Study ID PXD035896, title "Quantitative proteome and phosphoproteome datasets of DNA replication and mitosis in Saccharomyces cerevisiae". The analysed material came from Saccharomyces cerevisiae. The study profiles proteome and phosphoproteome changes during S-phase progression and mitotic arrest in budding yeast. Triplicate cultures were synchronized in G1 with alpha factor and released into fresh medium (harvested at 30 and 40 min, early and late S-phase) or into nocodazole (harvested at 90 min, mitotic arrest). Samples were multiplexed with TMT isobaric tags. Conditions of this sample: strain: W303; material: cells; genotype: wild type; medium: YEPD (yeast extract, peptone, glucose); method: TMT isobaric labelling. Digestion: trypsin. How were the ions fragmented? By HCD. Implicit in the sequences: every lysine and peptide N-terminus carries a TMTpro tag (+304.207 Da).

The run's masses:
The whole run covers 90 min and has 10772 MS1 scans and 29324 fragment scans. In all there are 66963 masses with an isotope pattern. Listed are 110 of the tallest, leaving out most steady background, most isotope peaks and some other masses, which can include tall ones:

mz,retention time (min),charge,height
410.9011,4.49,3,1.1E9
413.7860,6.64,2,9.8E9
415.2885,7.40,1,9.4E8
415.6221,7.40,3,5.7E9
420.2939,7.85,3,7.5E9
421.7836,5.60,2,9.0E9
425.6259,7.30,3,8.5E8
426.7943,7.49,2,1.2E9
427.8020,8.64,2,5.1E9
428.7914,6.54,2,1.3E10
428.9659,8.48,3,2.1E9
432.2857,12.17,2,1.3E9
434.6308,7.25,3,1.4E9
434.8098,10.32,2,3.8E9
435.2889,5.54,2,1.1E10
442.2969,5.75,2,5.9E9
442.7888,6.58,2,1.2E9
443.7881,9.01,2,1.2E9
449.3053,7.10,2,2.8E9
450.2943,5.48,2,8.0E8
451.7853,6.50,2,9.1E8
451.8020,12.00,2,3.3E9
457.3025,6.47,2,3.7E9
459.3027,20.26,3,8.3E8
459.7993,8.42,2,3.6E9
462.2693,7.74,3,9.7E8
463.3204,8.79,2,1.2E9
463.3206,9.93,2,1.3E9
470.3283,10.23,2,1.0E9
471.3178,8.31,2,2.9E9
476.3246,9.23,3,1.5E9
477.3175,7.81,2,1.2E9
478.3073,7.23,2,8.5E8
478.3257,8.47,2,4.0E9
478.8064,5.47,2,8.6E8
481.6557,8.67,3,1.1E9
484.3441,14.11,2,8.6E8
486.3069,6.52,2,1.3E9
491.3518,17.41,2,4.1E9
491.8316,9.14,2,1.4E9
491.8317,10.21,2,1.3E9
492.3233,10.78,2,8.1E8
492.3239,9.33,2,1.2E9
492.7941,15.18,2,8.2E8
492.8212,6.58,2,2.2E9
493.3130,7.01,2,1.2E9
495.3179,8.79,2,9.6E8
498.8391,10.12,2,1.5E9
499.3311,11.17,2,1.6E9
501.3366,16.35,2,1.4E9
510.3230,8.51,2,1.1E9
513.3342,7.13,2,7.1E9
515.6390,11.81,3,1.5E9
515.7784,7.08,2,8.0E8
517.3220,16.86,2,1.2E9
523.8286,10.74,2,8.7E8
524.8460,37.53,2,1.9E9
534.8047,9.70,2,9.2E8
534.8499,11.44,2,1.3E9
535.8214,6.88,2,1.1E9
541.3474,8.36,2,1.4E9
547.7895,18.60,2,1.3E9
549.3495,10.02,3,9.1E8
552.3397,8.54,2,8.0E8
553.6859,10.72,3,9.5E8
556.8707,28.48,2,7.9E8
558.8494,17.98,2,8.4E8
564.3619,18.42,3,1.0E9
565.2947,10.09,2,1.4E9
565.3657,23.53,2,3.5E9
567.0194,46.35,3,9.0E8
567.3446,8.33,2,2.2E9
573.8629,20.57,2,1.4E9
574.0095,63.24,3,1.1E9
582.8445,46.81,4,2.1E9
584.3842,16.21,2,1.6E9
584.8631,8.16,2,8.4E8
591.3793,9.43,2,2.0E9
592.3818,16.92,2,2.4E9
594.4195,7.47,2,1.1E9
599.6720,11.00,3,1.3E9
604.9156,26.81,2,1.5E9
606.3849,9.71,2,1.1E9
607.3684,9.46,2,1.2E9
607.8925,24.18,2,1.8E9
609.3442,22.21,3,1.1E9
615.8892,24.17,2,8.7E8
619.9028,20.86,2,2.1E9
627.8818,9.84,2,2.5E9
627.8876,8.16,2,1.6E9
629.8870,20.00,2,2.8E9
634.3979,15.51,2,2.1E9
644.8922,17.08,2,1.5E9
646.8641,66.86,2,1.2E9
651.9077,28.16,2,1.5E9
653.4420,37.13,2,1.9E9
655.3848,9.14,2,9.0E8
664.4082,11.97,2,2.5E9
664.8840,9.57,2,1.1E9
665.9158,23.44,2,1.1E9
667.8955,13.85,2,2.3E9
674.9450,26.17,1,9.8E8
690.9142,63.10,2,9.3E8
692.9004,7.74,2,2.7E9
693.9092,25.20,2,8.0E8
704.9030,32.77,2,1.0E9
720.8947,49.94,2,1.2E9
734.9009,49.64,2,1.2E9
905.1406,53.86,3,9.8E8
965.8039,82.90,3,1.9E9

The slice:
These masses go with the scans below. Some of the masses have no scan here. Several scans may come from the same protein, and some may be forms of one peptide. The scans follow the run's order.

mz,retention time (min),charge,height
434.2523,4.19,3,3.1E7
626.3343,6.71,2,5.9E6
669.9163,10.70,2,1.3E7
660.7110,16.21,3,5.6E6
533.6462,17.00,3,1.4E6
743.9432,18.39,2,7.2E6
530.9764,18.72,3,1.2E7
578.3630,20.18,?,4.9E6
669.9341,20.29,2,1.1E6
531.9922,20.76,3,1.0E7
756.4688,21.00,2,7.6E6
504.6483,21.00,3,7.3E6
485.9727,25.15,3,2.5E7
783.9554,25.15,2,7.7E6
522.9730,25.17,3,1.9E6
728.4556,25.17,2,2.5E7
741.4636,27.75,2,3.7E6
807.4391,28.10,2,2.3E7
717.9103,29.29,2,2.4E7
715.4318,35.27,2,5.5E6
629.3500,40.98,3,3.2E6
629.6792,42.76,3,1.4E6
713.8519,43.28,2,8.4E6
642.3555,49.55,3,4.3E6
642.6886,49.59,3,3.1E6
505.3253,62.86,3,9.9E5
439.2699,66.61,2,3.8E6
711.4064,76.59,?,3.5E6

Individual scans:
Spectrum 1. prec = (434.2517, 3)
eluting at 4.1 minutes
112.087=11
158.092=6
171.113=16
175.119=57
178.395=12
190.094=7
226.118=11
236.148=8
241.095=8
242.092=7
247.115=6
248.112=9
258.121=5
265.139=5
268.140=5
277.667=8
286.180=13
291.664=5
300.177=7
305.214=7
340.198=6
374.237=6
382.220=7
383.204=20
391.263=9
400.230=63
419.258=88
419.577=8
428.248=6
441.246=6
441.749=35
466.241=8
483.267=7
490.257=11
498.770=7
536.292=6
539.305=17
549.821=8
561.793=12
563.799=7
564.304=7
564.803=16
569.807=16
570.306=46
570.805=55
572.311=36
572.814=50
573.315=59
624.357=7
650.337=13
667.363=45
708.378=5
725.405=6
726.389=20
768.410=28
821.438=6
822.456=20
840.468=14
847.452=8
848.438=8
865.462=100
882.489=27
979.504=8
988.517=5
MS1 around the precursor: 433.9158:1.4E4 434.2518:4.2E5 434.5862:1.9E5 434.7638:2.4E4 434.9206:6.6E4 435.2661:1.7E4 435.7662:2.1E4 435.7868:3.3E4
Rank 1: NPTQRPQR 0.90
From: Small ribosomal subunit protein eS10A (RPS10A, Q08745)
Interpreted peaks: 175.119 = y1 +R; 400.230 = y3 +PQ; 882.489 = y7; 441.749 = y7^2+; 419.258 = b1 +N; 158.092 = y1-NH3; 382.220 = y3-H2O; 383.204 = y3-NH3; 539.305 = y4-NH3; 667.363 = y5-NH3; 768.410 = y6-NH3; 865.462 = y7-NH3; 391.263 = a1; 428.248 = parent-H2O^3+; 226.118 = int(PQ); 483.267 = int(PTQR); 708.378 = int(PTQRPQ); 112.087 = immonium R-NH3; 305.214 = cleaved tag

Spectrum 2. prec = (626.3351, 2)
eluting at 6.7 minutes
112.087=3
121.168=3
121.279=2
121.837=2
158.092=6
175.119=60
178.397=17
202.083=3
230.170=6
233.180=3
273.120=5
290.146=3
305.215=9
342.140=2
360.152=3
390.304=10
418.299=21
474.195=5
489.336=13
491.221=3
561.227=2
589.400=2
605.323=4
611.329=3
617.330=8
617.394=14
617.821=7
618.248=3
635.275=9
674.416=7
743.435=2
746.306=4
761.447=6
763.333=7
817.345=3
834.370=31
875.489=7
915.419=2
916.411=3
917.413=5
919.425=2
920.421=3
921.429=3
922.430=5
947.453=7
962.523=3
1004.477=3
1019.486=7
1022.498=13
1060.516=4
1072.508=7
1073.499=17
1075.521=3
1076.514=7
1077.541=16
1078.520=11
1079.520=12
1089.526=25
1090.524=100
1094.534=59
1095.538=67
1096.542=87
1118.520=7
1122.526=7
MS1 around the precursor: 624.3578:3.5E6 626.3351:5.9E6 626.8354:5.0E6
Rank 1: LAQGSNSDR 0.99
From: Small ribosomal subunit protein bS21m (MRP21, P38175)
Interpreted peaks: 175.119 = y1 +R; 290.146 = y2 +D; 491.221 = y4 +NS; 635.275 = y6 +GS; 763.333 = y7 +Q; 834.370 = y8 +A; 418.299 = b1 +L; 489.336 = b2 +A; 617.394 = b3 +Q; 674.416 = b4 +G; 761.447 = b5 +S; 875.489 = b6 +N; 962.523 = b7 +S; 1077.541 = b8 +D; 158.092 = y1-NH3; 273.120 = y2-NH3; 360.152 = y3-NH3; 474.195 = y4-NH3; 561.227 = y5-NH3; 618.248 = y6-NH3; 746.306 = y7-NH3; 817.345 = y8-NH3; 743.435 = b5-H2O; 1060.516 = b8-NH3; 390.304 = a1; 589.400 = a3; 617.330 = parent-H2O^2+; 617.821 = parent-NH3^2+; 112.087 = immonium R-NH3; 305.215 = cleaved tag

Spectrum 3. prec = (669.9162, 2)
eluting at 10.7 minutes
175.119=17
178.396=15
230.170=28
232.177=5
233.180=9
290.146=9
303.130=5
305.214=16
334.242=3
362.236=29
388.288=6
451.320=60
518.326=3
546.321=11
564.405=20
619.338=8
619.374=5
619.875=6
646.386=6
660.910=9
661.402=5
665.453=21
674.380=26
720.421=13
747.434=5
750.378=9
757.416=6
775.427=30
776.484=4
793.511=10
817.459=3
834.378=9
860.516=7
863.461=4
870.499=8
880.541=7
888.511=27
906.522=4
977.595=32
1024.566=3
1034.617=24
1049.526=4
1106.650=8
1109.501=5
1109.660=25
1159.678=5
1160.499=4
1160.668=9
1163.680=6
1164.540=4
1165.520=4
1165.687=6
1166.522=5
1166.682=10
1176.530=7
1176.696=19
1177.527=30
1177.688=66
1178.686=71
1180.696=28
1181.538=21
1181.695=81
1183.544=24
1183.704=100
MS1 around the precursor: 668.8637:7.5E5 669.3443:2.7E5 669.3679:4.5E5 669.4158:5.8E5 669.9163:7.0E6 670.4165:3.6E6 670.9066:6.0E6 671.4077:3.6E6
Rank 1: GPSQTIK 0.99
From: GMP synthase [glutamine-hydrolyzing] (GUA1, P38625)
Interpreted peaks: 451.320 = y1 +K; 564.405 = y2 +I; 665.453 = y3 +T; 793.511 = y4 +Q; 880.541 = y5 +S; 977.595 = y6 +P; 362.236 = b1 +G; 546.321 = b3 +PS; 674.380 = b4 +Q; 775.427 = b5 +T; 888.511 = b6 +I; 776.484 = y4-NH3; 757.416 = b5-H2O; 870.499 = b6-H2O; 334.242 = a1; 518.326 = a3; 646.386 = a4; 747.434 = a5; 860.516 = a6; 660.910 = parent-H2O^2+; 661.402 = parent-NH3^2+; 305.214 = cleaved tag

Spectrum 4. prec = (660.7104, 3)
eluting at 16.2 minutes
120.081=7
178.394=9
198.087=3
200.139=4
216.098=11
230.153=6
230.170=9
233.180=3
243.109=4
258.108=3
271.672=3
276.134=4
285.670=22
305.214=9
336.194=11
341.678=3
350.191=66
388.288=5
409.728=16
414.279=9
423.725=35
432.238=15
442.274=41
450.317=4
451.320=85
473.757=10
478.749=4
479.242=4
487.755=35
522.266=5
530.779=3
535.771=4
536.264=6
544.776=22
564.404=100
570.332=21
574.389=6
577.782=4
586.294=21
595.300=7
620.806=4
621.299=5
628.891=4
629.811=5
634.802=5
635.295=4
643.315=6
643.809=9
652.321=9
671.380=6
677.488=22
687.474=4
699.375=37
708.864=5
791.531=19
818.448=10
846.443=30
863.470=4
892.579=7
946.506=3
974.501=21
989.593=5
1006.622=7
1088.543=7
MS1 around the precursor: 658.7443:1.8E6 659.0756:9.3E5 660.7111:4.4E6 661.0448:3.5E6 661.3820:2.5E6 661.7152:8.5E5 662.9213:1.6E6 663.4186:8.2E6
Rank 1: HQEFQNTNIIK 0.99
From: Golgi apparatus membrane protein TVP18 (TVP18, Q04767)
Interpreted peaks: 451.320 = y1 +K; 564.404 = y2 +I; 677.488 = y3 +I; 791.531 = y4 +N; 892.579 = y5 +T; 1006.622 = y6 +N; 442.274 = b1 +H; 570.332 = b2 +Q; 285.670 = b2^2+; 699.375 = b3 +E; 350.191 = b3^2+; 846.443 = b4 +F; 423.725 = b4^2+; 974.501 = b5 +Q; 487.755 = b5^2+; 1088.543 = b6 +N; 544.776 = b6^2+; 595.300 = b7^2+ +T; 652.321 = b8^2+ +N; 708.864 = b9^2+ +I; 989.593 = y6-NH3; 341.678 = b3-NH3^2+; 478.749 = b5-H2O^2+; 479.242 = b5-NH3^2+; 535.771 = b6-H2O^2+; 536.264 = b6-NH3^2+; 586.294 = b7-H2O^2+; 643.315 = b8-H2O^2+; 643.809 = b8-NH3^2+; 414.279 = a1; 671.380 = a3; 818.448 = a4; 946.506 = a5; 198.087 = int(NT-H2O); 216.098 = int(NT); 243.109 = int(QN); 258.108 = int(QE); 276.134 = int(FQ); 120.081 = immonium F; 305.214 = cleaved tag

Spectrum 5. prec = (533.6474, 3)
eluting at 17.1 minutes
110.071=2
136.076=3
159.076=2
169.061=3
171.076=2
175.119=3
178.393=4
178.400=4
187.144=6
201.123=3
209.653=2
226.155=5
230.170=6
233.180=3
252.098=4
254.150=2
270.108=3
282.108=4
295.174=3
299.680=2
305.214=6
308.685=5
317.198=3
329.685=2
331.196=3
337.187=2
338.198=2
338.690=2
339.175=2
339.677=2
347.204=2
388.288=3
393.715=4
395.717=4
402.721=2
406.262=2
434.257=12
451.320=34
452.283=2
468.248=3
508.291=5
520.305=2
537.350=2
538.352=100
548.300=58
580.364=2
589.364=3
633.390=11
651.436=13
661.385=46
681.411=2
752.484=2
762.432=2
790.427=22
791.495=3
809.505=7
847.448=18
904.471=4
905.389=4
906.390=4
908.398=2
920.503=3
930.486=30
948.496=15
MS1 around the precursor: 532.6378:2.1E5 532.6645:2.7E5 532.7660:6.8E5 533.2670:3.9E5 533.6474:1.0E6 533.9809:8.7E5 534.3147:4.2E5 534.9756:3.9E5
Rank 1: ENIEGTISK 0.99
From: Prefoldin subunit 2 (GIM4, P40005)
Interpreted peaks: 451.320 = y1 +K; 538.352 = y2 +S; 651.436 = y3 +I; 752.484 = y4 +T; 809.505 = y5 +G; 434.257 = b1 +E; 548.300 = b2 +N; 661.385 = b3 +I; 790.427 = b4 +E; 847.448 = b5 +G; 948.496 = b6 +T; 791.495 = y5-H2O; 930.486 = b6-H2O; 406.262 = a1; 520.305 = a2; 633.390 = a3; 762.432 = a4; 920.503 = a6; 159.076 = int(GT); 201.123 = int(IS); 305.214 = cleaved tag

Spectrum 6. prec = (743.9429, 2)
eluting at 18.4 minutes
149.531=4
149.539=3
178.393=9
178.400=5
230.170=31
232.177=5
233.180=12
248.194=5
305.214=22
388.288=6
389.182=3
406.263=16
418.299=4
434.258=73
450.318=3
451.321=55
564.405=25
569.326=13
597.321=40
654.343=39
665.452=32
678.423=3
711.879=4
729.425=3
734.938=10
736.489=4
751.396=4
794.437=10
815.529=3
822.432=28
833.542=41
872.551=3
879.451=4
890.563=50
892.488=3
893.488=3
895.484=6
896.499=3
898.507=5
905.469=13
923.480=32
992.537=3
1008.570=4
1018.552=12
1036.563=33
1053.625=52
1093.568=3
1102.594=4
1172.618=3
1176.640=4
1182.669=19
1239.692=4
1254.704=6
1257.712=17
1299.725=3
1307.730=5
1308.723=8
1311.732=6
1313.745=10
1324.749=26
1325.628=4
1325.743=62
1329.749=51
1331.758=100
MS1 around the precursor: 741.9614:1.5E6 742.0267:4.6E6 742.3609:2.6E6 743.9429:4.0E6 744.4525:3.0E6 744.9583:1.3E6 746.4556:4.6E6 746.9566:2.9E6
Rank 1: EYGPATLK 0.99
From: GMP synthase [glutamine-hydrolyzing] (GUA1, P38625)
Interpreted peaks: 451.321 = y1 +K; 564.405 = y2 +L; 665.452 = y3 +T; 736.489 = y4 +A; 833.542 = y5 +P; 890.563 = y6 +G; 1053.625 = y7 +Y; 434.258 = b1 +E; 597.321 = b2 +Y; 654.343 = b3 +G; 751.396 = b4 +P; 822.432 = b5 +A; 923.480 = b6 +T; 1036.563 = b7 +L; 815.529 = y5-H2O; 872.551 = y6-H2O; 905.469 = b6-H2O; 1018.552 = b7-H2O; 406.263 = a1; 569.326 = a2; 794.437 = a5; 895.484 = a6; 1008.570 = a7; 734.938 = parent-H2O^2+; 389.182 = int(YGPA); 305.214 = cleaved tag

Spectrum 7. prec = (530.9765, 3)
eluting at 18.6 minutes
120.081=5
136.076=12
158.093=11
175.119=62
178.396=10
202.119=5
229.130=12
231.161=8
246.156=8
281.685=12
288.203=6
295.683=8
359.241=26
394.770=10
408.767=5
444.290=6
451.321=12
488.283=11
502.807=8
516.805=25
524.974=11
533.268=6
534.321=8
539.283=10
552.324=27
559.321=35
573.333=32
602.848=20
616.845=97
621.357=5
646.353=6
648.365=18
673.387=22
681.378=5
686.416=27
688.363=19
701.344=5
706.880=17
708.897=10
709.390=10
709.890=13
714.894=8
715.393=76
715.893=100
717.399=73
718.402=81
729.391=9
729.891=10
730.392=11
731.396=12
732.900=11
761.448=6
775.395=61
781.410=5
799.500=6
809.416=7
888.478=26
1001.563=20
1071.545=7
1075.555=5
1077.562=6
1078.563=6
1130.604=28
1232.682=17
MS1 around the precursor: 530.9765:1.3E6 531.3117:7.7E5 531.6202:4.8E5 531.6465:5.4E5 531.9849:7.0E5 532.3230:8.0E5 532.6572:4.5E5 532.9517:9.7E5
Rank 1: RELLSEAEIAR 0.99
From: Small ribosomal subunit protein bS21m (MRP21, P38175)
Interpreted peaks: 175.119 = y1 +R; 246.156 = y2 +A; 359.241 = y3 +I; 488.283 = y4 +E; 559.321 = y5 +A; 688.363 = y6 +E; 775.395 = y7 +S; 888.478 = y8 +L; 1001.563 = y9 +L; 1130.604 = y10 +E; 231.161 = b1^2+ +R; 295.683 = b2^2+ +E; 408.767 = b4^2+ +LL; 516.805 = b6^2+ +SE; 552.324 = b7^2+ +A; 1232.682 = b8 +E; 616.845 = b8^2+; 673.387 = b9^2+ +I; 158.093 = y1-NH3; 229.130 = y2-NH3; 573.333 = b2-NH3; 686.416 = b3-NH3; 799.500 = b4-NH3; 524.974 = parent-H2O^3+

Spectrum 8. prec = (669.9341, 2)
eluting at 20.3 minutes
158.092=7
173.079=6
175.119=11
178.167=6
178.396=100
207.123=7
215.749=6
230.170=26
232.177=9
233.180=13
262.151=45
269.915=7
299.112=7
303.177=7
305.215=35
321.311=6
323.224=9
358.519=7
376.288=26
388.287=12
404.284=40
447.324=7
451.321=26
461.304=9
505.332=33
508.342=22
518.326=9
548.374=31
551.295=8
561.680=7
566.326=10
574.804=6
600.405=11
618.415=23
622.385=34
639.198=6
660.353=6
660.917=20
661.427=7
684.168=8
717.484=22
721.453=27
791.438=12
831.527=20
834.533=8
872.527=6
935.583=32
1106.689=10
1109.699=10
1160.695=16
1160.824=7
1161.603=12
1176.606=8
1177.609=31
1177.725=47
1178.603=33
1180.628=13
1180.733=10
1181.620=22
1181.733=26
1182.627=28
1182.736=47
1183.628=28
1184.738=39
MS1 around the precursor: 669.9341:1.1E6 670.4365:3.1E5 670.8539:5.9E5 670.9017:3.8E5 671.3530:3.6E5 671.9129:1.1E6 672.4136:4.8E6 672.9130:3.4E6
Rank 1: VTLVNGK 0.99
From: Small ribosomal subunit protein eS30A (RPS30A, P0CX33)
Interpreted peaks: 451.321 = y1 +K; 508.342 = y2 +G; 622.385 = y3 +N; 721.453 = y4 +V; 834.533 = y5 +L; 935.583 = y6 +T; 404.284 = b1 +V; 505.332 = b2 +T; 618.415 = b3 +L; 717.484 = b4 +V; 831.527 = b5 +N; 600.405 = b3-H2O; 376.288 = a1; 661.427 = parent-NH3^2+; 305.215 = cleaved tag

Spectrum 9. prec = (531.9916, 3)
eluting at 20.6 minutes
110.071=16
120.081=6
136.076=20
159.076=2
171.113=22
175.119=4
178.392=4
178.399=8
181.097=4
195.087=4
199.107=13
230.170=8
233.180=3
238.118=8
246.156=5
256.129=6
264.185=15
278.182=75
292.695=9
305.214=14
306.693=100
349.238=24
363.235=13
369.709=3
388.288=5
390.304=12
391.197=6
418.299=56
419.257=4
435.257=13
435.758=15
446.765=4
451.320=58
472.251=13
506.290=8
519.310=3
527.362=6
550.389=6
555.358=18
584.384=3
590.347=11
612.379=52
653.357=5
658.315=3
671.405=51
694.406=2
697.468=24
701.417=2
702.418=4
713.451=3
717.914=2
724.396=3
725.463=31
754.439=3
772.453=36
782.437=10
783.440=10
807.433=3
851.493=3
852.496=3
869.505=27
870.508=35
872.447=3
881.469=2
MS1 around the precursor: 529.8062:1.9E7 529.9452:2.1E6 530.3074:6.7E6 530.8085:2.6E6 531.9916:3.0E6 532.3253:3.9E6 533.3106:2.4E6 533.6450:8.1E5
Rank 1: LHGLPTGYK 0.99
From: GMP synthase [glutamine-hydrolyzing] (GUA1, P38625)
Interpreted peaks: 451.320 = y1 +K; 671.405 = y3 +GY; 772.453 = y4 +T; 869.505 = y5 +P; 435.257 = y5^2+; 418.299 = b1 +L; 555.358 = b2 +H; 278.182 = b2^2+; 612.379 = b3 +G; 306.693 = b3^2+; 725.463 = b4 +L; 363.235 = b4^2+; 754.439 = y4-H2O; 851.493 = y5-H2O; 390.304 = a1; 527.362 = a2; 584.384 = a3; 697.468 = a4; 159.076 = int(TG); 171.113 = int(GL); 181.097 = int(PT-H2O); 195.087 = int(HG); 199.107 = int(PT); 238.118 = int(PTG-H2O); 256.129 = int(PTG); 110.071 = immonium H; 136.076 = immonium Y; 305.214 = cleaved tag

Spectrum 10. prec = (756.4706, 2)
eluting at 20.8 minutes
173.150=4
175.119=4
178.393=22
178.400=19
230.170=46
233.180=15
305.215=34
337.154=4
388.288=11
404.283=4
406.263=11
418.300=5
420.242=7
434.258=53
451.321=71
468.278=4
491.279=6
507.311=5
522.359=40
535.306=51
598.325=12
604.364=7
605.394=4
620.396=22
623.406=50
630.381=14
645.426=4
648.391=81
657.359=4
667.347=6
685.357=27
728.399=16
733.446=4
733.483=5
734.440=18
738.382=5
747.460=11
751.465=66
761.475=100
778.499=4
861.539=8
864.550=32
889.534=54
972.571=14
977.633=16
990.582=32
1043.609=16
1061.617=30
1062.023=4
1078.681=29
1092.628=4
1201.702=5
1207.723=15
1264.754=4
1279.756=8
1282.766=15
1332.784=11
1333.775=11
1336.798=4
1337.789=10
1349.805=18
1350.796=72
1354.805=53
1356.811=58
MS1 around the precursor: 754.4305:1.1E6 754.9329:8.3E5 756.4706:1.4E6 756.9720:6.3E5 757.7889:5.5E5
Rank 1: ETLIQTAK 0.99
From: Prefoldin subunit 2 (GIM4, P40005)
Interpreted peaks: 451.321 = y1 +K; 522.359 = y2 +A; 623.406 = y3 +T; 751.465 = y4 +Q; 864.550 = y5 +I; 977.633 = y6 +L; 1078.681 = y7 +T; 434.258 = b1 +E; 535.306 = b2 +T; 648.391 = b3 +L; 761.475 = b4 +I; 889.534 = b5 +Q; 990.582 = b6 +T; 1061.617 = b7 +A; 605.394 = y3-H2O; 734.440 = y4-NH3; 630.381 = b3-H2O; 972.571 = b6-H2O; 1043.609 = b7-H2O; 406.263 = a1; 507.311 = a2; 620.396 = a3; 733.483 = a4; 861.539 = a5; 747.460 = parent-H2O^2+; 305.215 = cleaved tag

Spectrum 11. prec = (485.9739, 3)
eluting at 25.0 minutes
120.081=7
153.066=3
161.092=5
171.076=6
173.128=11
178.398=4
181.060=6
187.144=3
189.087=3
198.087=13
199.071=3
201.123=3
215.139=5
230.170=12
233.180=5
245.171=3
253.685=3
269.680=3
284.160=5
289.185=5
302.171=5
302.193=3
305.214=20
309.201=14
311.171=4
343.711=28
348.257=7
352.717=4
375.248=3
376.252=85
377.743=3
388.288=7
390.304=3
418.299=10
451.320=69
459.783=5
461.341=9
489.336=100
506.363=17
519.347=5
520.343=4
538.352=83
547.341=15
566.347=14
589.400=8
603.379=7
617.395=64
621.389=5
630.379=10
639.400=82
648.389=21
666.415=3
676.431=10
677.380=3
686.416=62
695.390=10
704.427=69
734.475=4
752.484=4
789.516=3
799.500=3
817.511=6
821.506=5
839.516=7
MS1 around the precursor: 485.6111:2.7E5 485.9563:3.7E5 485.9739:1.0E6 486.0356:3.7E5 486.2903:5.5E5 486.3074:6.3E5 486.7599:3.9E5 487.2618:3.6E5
Rank 1: ALQSLTSK 0.99
From: Small ribosomal subunit protein eS10A (RPS10A, Q08745) (or a close relative)
Interpreted peaks: 451.320 = y1 +K; 538.352 = y2 +S; 269.680 = y2^2+; 639.400 = y3 +T; 752.484 = y4 +L; 839.516 = y5 +S; 376.252 = b1 +A; 489.336 = b2 +L; 617.395 = b3 +Q; 704.427 = b4 +S; 817.511 = b5 +L; 520.343 = y2-H2O; 621.389 = y3-H2O; 734.475 = y4-H2O; 821.506 = y5-H2O; 686.416 = b4-H2O; 799.500 = b5-H2O; 348.257 = a1; 461.341 = a2; 589.400 = a3; 676.431 = a4; 789.516 = a5; 161.092 = int(TS-CO); 171.076 = int(TS-H2O); 173.128 = int(SL-CO); 187.144 = int(LT-CO); 189.087 = int(TS); 201.123 = int(SL); 215.139 = int(LT); 284.160 = int(SLT-H2O); 302.171 = int(SLT); 305.214 = cleaved tag

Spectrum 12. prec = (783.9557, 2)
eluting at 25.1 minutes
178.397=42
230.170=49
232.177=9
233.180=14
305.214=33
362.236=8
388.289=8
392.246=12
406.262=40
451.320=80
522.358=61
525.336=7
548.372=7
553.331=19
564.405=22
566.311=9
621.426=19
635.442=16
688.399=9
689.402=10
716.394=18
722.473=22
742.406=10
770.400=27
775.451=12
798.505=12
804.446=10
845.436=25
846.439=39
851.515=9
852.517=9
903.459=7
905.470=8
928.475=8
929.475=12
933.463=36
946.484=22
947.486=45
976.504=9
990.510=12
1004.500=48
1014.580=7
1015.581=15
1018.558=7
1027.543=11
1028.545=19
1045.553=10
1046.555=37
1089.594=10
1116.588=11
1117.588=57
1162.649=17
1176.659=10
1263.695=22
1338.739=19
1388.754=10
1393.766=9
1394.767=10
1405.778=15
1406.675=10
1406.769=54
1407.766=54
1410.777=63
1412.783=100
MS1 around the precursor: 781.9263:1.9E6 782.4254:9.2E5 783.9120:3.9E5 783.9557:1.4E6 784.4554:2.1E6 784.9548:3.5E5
Rank 1: TFYETVAK 0.99
From: Protoplast secreted protein 2 (PST2, Q12335)
Interpreted peaks: 451.320 = y1 +K; 522.358 = y2 +A; 621.426 = y3 +V; 722.473 = y4 +T; 851.515 = y5 +E; 1014.580 = y6 +Y; 406.262 = b1 +T; 553.331 = b2 +F; 716.394 = b3 +Y; 845.436 = b4 +E; 946.484 = b5 +T; 1045.553 = b6 +V; 1116.588 = b7 +A; 928.475 = b5-H2O; 1027.543 = b6-H2O; 525.336 = a2; 688.399 = a3; 305.214 = cleaved tag; 852.517 = y5 13C

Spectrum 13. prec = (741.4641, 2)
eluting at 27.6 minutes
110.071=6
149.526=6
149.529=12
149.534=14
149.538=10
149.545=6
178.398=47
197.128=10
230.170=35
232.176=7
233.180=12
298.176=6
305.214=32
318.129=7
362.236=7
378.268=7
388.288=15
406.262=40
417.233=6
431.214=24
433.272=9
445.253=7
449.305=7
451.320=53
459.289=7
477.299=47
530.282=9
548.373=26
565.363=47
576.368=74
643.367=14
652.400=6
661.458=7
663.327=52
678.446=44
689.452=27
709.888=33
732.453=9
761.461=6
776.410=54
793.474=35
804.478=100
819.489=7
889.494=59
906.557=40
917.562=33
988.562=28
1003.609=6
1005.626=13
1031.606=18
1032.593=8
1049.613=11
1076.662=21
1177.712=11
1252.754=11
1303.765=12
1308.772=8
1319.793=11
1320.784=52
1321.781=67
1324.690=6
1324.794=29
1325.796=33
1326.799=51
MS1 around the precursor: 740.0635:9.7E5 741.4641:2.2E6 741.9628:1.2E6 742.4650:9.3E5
Rank 1: TAVIDINK 0.99
From: Transcriptional regulatory protein TOD6 (TOD6, P34219)
Interpreted peaks: 451.320 = y1 +K; 565.363 = y2 +N; 678.446 = y3 +I; 793.474 = y4 +D; 906.557 = y5 +I; 1005.626 = y6 +V; 1076.662 = y7 +A; 406.262 = b1 +T; 477.299 = b2 +A; 576.368 = b3 +V; 689.452 = b4 +I; 804.478 = b5 +D; 917.562 = b6 +I; 1031.606 = b7 +N; 459.289 = b2-H2O; 378.268 = a1; 449.305 = a2; 548.373 = a3; 661.458 = a4; 1003.609 = a7; 732.453 = parent-H2O^2+; 305.214 = cleaved tag

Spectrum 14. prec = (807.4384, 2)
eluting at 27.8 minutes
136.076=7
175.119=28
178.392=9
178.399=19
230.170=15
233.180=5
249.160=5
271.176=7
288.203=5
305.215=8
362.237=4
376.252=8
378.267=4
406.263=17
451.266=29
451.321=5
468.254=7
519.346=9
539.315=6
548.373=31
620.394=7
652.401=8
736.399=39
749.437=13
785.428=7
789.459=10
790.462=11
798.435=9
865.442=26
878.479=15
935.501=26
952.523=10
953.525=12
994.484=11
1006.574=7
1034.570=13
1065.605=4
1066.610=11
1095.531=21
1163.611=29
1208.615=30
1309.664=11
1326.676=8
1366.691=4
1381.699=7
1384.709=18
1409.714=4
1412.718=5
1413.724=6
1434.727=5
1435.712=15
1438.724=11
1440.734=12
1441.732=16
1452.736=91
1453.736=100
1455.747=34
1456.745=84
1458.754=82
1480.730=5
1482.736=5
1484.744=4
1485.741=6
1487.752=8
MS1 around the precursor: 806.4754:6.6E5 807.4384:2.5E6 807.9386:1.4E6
Rank 1: TLTEEGVEYLR 0.99
From: Small ribosomal subunit protein eS10A (RPS10A, Q08745) (or a close relative)
Interpreted peaks: 175.119 = y1 +R; 288.203 = y2 +L; 451.266 = y3 +Y; 736.399 = y6 +GVE; 865.442 = y7 +E; 994.484 = y8 +E; 1095.531 = y9 +T; 1208.615 = y10 +L; 406.263 = b1 +T; 519.346 = b2 +L; 620.394 = b3 +T; 749.437 = b4 +E; 878.479 = b5 +E; 935.501 = b6 +G; 1034.570 = b7 +V; 1163.611 = b8 +E; 1326.676 = b9 +Y; 271.176 = y2-NH3; 378.267 = a1; 1006.574 = a7; 798.435 = parent-H2O^2+; 136.076 = immonium Y; 305.215 = cleaved tag

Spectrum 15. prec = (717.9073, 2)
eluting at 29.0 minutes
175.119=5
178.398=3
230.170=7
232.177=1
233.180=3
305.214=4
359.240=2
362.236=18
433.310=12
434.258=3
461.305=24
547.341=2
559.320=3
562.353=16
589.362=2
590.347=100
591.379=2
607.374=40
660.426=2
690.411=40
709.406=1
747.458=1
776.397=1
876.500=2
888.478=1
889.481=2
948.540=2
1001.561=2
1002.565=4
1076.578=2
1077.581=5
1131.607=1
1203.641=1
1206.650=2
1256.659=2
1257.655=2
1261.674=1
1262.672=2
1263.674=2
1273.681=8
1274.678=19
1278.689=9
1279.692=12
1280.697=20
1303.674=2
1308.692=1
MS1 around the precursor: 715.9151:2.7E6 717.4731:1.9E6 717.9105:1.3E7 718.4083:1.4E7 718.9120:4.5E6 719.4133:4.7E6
Relative to scan 7, the neutral mass is about 156.11 Da lighter. Recurring here: that scan's y1, y3, y5, y8 and y9. Moved by the same mass: scan 7's b8 to 1076.578 (b7 here).
Rank 1: ELLSEAEIAR 0.90
From: Small ribosomal subunit protein bS21m (MRP21, P38175)
Interpreted peaks: 175.119 = y1 +R; 359.240 = y3 +IA; 559.320 = y5 +AE; 888.478 = y8 +LSE; 1001.561 = y9 +L; 434.258 = b1 +E; 547.341 = b2 +L; 660.426 = b3 +L; 747.458 = b4 +S; 876.500 = b5 +E; 1076.578 = b7 +AE; 305.214 = cleaved tag

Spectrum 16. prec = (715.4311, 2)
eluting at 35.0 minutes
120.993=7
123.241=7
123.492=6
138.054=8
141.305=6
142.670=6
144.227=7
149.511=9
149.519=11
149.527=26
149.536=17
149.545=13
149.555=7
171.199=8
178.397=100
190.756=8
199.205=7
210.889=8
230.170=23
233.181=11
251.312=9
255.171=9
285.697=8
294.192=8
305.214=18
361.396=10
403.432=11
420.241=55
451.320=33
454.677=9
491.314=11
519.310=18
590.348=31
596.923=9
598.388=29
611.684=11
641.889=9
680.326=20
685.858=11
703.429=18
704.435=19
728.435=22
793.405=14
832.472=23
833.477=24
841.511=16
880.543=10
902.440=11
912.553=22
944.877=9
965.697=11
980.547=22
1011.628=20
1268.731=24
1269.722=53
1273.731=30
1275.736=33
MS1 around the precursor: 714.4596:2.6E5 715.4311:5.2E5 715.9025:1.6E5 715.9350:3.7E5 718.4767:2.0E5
Rank 1: DVALEFK 0.80
From: Sec sixty-one protein homolog (SSH1, P38353), if the peptide is right
Interpreted peaks: 451.320 = y1 +K; 598.388 = y2 +F; 420.241 = b1 +D; 519.310 = b2 +V; 590.348 = b3 +A; 703.429 = b4 +L; 832.472 = b5 +E; 491.314 = a2; 305.214 = cleaved tag; 833.477 = b5 13C

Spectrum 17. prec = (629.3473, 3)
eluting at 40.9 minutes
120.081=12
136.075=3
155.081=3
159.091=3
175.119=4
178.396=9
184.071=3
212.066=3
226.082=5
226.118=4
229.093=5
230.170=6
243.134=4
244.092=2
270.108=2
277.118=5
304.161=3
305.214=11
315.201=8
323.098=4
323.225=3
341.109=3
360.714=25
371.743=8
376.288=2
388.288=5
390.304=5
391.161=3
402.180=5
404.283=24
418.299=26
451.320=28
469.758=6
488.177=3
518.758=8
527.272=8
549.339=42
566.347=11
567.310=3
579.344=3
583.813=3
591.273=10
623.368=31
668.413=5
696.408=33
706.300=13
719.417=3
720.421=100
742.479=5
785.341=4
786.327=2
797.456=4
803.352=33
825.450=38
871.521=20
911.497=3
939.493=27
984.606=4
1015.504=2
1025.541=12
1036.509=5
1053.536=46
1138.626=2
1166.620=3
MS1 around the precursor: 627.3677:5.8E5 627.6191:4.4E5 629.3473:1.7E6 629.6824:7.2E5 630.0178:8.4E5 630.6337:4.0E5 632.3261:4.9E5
Rank 1: IMFENNIPGDK 0.99
From: Small ribosomal subunit protein bS21m (MRP21, P38175)
Interpreted peaks: 451.320 = y1 +K; 566.347 = y2 +D; 623.368 = y3 +G; 720.421 = y4 +P; 360.714 = y4^2+; 418.299 = b1 +I; 549.339 = b2 +M; 696.408 = b3 +F; 825.450 = b4 +E; 939.493 = b5 +N; 1053.536 = b6 +N; 1166.620 = b7 +I; 1036.509 = b6-NH3; 390.304 = a1; 668.413 = a3; 797.456 = a4; 911.497 = a5; 1025.541 = a6; 1138.626 = a7; 155.081 = int(PG); 226.082 = int(EN-H2O); 229.093 = int(NN); 244.092 = int(EN); 270.108 = int(PGD); 277.118 = int(FE); 391.161 = int(FEN); 120.081 = immonium F; 305.214 = cleaved tag

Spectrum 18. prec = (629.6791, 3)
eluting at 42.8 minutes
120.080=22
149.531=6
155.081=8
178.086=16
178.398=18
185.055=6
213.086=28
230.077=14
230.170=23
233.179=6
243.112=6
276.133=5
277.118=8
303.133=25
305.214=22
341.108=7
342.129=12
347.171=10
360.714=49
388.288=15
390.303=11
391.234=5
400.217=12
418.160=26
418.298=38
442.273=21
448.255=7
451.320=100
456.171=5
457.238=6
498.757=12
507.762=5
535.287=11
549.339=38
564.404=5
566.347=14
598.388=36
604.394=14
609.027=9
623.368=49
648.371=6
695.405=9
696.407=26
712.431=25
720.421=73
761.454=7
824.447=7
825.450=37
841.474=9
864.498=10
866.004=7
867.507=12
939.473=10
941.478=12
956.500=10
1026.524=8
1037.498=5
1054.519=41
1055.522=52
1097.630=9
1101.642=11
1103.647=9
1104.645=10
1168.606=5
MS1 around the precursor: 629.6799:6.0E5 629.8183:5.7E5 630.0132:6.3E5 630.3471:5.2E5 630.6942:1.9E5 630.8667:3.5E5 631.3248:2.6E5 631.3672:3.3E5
Against scan 17, this peptide measures about 1.00 Da heavier. Shared peaks include scan 17's b2, b3, b4, y1, y2, y3, y4 and y4^2+. Shifted by that mass: scan 17's b6 to 1054.519.
Rank 1: IMFENN[Deamidated]IPGDK 0.70 / IMFEN[Deamidated]NIPGDK 0.20
From: Small ribosomal subunit protein bS21m (MRP21, P38175)
Interpreted peaks under the best match: 451.320 = y1 +K; 566.347 = y2 +D; 623.368 = y3 +G; 720.421 = y4 +P; 360.714 = y4^2+; 418.298 = b1 +I; 549.339 = b2 +M; 696.407 = b3 +F; 825.450 = b4 +E; 1054.519 = b6 +NN[Deamidated]; 1037.498 = b6-NH3; 390.303 = a1; 1026.524 = a6; 155.081 = int(PG); 230.077 = int(NN[Deamidated]); 277.118 = int(FE); 120.080 = immonium F; 305.214 = cleaved tag; 1055.522 = b6 13C

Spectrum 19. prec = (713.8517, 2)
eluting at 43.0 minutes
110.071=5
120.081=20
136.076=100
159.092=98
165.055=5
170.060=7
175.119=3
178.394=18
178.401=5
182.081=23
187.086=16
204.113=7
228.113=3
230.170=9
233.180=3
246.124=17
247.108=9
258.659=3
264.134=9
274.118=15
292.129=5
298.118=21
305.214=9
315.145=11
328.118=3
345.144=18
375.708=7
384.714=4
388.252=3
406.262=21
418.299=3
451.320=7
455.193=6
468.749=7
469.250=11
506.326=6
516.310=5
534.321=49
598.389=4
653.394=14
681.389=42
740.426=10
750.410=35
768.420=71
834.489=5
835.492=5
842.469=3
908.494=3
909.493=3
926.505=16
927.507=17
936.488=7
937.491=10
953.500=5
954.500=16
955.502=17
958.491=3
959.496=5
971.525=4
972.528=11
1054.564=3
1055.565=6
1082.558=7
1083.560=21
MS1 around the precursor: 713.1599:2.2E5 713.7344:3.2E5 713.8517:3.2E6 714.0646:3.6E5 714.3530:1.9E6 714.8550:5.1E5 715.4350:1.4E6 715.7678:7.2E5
Rank 1: TQFSWQYY 0.99
From: Small ribosomal subunit protein eS10A (RPS10A, Q08745) (or a close relative)
Interpreted peaks: 182.081 = y1 +Y; 345.144 = y2 +Y; 406.262 = b1 +T; 534.321 = b2 +Q; 681.389 = b3 +F; 768.420 = b4 +S; 954.500 = b5 +W; 1082.558 = b6 +Q; 455.193 = y3-H2O; 516.310 = b2-H2O; 750.410 = b4-H2O; 936.488 = b5-H2O; 506.326 = a2; 653.394 = a3; 740.426 = a4; 926.505 = a5; 1054.564 = a6; 246.124 = int(SW-CO); 264.134 = int(QY-CO); 274.118 = int(SW); 292.129 = int(QY); 315.145 = int(WQ); 120.081 = immonium F; 136.076 = immonium Y; 159.092 = immonium W; 305.214 = cleaved tag; 927.507 = a5 13C; 955.502 = b5 13C

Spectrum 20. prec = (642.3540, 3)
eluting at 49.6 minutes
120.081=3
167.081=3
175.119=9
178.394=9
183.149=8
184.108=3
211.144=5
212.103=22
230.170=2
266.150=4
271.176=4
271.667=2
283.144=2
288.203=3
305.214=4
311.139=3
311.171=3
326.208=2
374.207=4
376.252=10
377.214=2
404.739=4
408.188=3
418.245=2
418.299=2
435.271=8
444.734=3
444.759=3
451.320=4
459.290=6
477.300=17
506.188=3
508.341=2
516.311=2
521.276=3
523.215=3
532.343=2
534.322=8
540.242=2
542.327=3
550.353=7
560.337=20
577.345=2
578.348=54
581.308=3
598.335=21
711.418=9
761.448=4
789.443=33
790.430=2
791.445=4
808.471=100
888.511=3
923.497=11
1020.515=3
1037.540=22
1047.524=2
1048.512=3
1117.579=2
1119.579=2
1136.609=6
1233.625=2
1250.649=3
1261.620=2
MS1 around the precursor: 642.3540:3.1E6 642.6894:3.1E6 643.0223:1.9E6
Rank 1: ATTPNVNDPIYFLR 0.99
From: Sec sixty-one protein homolog (SSH1, P38353)
Interpreted peaks: 175.119 = y1 +R; 288.203 = y2 +L; 435.271 = y3 +F; 598.335 = y4 +Y; 711.418 = y5 +I; 808.471 = y6 +P; 404.739 = y6^2+; 923.497 = y7 +D; 1037.540 = y8 +N; 1136.609 = y9 +V; 1250.649 = y10 +N; 376.252 = b1 +A; 477.300 = b2 +T; 578.348 = b3 +T; 789.443 = b5 +PN; 888.511 = b6 +V; 1117.579 = b8 +ND; 271.176 = y2-NH3; 418.245 = y3-NH3; 581.308 = y4-NH3; 791.445 = y6-NH3; 1020.515 = y8-NH3; 1119.579 = y9-NH3; 1233.625 = y10-NH3; 459.290 = b2-H2O; 560.337 = b3-H2O; 550.353 = a3; 761.448 = a5; 183.149 = int(PI-CO); 184.108 = int(PN-CO); 211.144 = int(PI); 212.103 = int(PN); 283.144 = int(YF-CO); 311.139 = int(YF); 311.171 = int(PNV); 374.207 = int(PIY); 521.276 = int(PIYF); 540.242 = int(PNVND); 120.081 = immonium F; 305.214 = cleaved tag

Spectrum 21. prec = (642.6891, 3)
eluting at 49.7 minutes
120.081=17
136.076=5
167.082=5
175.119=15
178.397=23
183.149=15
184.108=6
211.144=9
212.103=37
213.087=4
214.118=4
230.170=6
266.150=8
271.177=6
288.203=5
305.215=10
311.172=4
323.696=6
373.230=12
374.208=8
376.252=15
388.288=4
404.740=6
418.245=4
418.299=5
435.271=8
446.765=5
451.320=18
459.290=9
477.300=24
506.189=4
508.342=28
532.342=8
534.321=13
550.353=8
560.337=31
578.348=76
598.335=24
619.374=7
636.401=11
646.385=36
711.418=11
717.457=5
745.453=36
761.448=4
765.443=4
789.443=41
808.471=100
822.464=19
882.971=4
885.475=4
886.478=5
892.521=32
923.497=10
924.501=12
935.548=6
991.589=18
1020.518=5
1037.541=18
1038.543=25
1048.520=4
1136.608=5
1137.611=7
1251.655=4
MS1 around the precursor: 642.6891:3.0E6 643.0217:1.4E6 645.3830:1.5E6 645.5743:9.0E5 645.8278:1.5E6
Rank 1: ATTPNVNDPIYFLR at M+1 0.99
From: Sec sixty-one protein homolog (SSH1, P38353)
Interpreted peaks: 175.119 = y1 +R; 288.203 = y2 +L; 435.271 = y3 +F; 598.335 = y4 +Y; 711.418 = y5 +I; 808.471 = y6 +P; 404.740 = y6^2+; 923.497 = y7 +D; 1037.541 = y8 +N; 1136.608 = y9 +V; 376.252 = b1 +A; 477.300 = b2 +T; 578.348 = b3 +T; 789.443 = b5 +PN; 271.177 = y2-NH3; 418.245 = y3-NH3; 1020.518 = y8-NH3; 459.290 = b2-H2O; 560.337 = b3-H2O; 550.353 = a3; 761.448 = a5; 183.149 = int(PI-CO); 184.108 = int(PN-CO); 211.144 = int(PI); 212.103 = int(PN); 213.087 = int(DP); 214.118 = int(NV); 311.172 = int(PNV); 374.208 = int(PIY); 120.081 = immonium F; 136.076 = immonium Y; 305.215 = cleaved tag; 924.501 = y7 13C; 1038.543 = y8 13C; 1137.611 = y9 13C

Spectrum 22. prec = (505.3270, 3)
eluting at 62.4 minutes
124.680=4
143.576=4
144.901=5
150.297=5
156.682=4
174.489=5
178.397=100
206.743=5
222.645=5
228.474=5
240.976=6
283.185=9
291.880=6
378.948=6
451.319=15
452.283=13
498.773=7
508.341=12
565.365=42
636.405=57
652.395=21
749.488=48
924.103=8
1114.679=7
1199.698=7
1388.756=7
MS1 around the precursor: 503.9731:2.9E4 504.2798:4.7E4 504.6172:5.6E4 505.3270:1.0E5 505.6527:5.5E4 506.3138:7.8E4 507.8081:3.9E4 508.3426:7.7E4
Rank 1: FIALISGGK 0.99
From: Diphthine--ammonia ligase (DPH6, Q12429)
Interpreted peaks: 451.319 = y1 +K; 508.341 = y2 +G; 283.185 = y3^2+ +G; 652.395 = y4 +S; 452.283 = b1 +F; 565.365 = b2 +I; 636.405 = b3 +A; 749.488 = b4 +L

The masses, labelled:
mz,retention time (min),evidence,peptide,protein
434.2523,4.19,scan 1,NPTQRPQR,RPS10A
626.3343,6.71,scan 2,LAQGSNSDR,MRP21
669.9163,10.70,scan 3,GPSQTIK,GUA1
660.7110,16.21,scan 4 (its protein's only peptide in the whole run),HQEFQNTNIIK,TVP18 (rests on one peptide)
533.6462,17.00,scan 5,ENIEGTISK,GIM4
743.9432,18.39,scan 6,EYGPATLK,GUA1
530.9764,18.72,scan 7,RELLSEAEIAR,MRP21
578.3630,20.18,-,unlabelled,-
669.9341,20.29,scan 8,VTLVNGK,RPS30A
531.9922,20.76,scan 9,LHGLPTGYK,GUA1
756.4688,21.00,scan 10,ETLIQTAK,GIM4
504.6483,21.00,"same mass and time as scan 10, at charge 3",ETLIQTAK,GIM4
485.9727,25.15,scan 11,ALQSLTSK,RPS10A (or a close relative)
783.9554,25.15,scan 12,TFYETVAK,PST2
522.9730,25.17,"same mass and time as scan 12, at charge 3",TFYETVAK,PST2
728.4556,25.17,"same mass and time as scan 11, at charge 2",ALQSLTSK,RPS10A (or a close relative)
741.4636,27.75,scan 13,TAVIDINK,TOD6
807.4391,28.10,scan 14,TLTEEGVEYLR,RPS10A (or a close relative)
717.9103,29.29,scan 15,ELLSEAEIAR,MRP21
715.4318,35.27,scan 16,DVALEFK (uncertain),"SSH1, if the peptide is right"
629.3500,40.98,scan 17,IMFENNIPGDK,MRP21
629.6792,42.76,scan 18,IMFENN[Deamidated]IPGDK (uncertain),MRP21
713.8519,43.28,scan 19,TQFSWQYY,RPS10A (or a close relative)
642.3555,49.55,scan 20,ATTPNVNDPIYFLR,SSH1
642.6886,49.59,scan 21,ATTPNVNDPIYFLR at M+1,SSH1
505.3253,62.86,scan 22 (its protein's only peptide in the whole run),FIALISGGK,DPH6 (rests on one peptide)
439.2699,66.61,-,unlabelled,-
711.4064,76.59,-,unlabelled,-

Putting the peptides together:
- Scans 1, 11, 14 and 19: 4 peptides of Small ribosomal subunit protein eS10A (RPS10A, Q08745). These scans cover residues 45-52, 57-64, 67-77 and 96-103 of its 105 residues. 3 of the peptides could also come from a close relative.
- Scans 2, 7, 15, 17 and 18: 4 peptides of Small ribosomal subunit protein bS21m (MRP21, P38175). These scans cover residues 40-48, 80-90 and 123-133 of its 177 residues.
- Scans 3, 6 and 9: 3 peptides of GMP synthase [glutamine-hydrolyzing] (GUA1, P38625). These scans cover residues 110-117, 142-150 and 350-356 of its 525 residues.
- Scans 5 and 10: 2 peptides of Prefoldin subunit 2 (GIM4, P40005). These scans cover residues 77-85 and 88-95 of its 111 residues.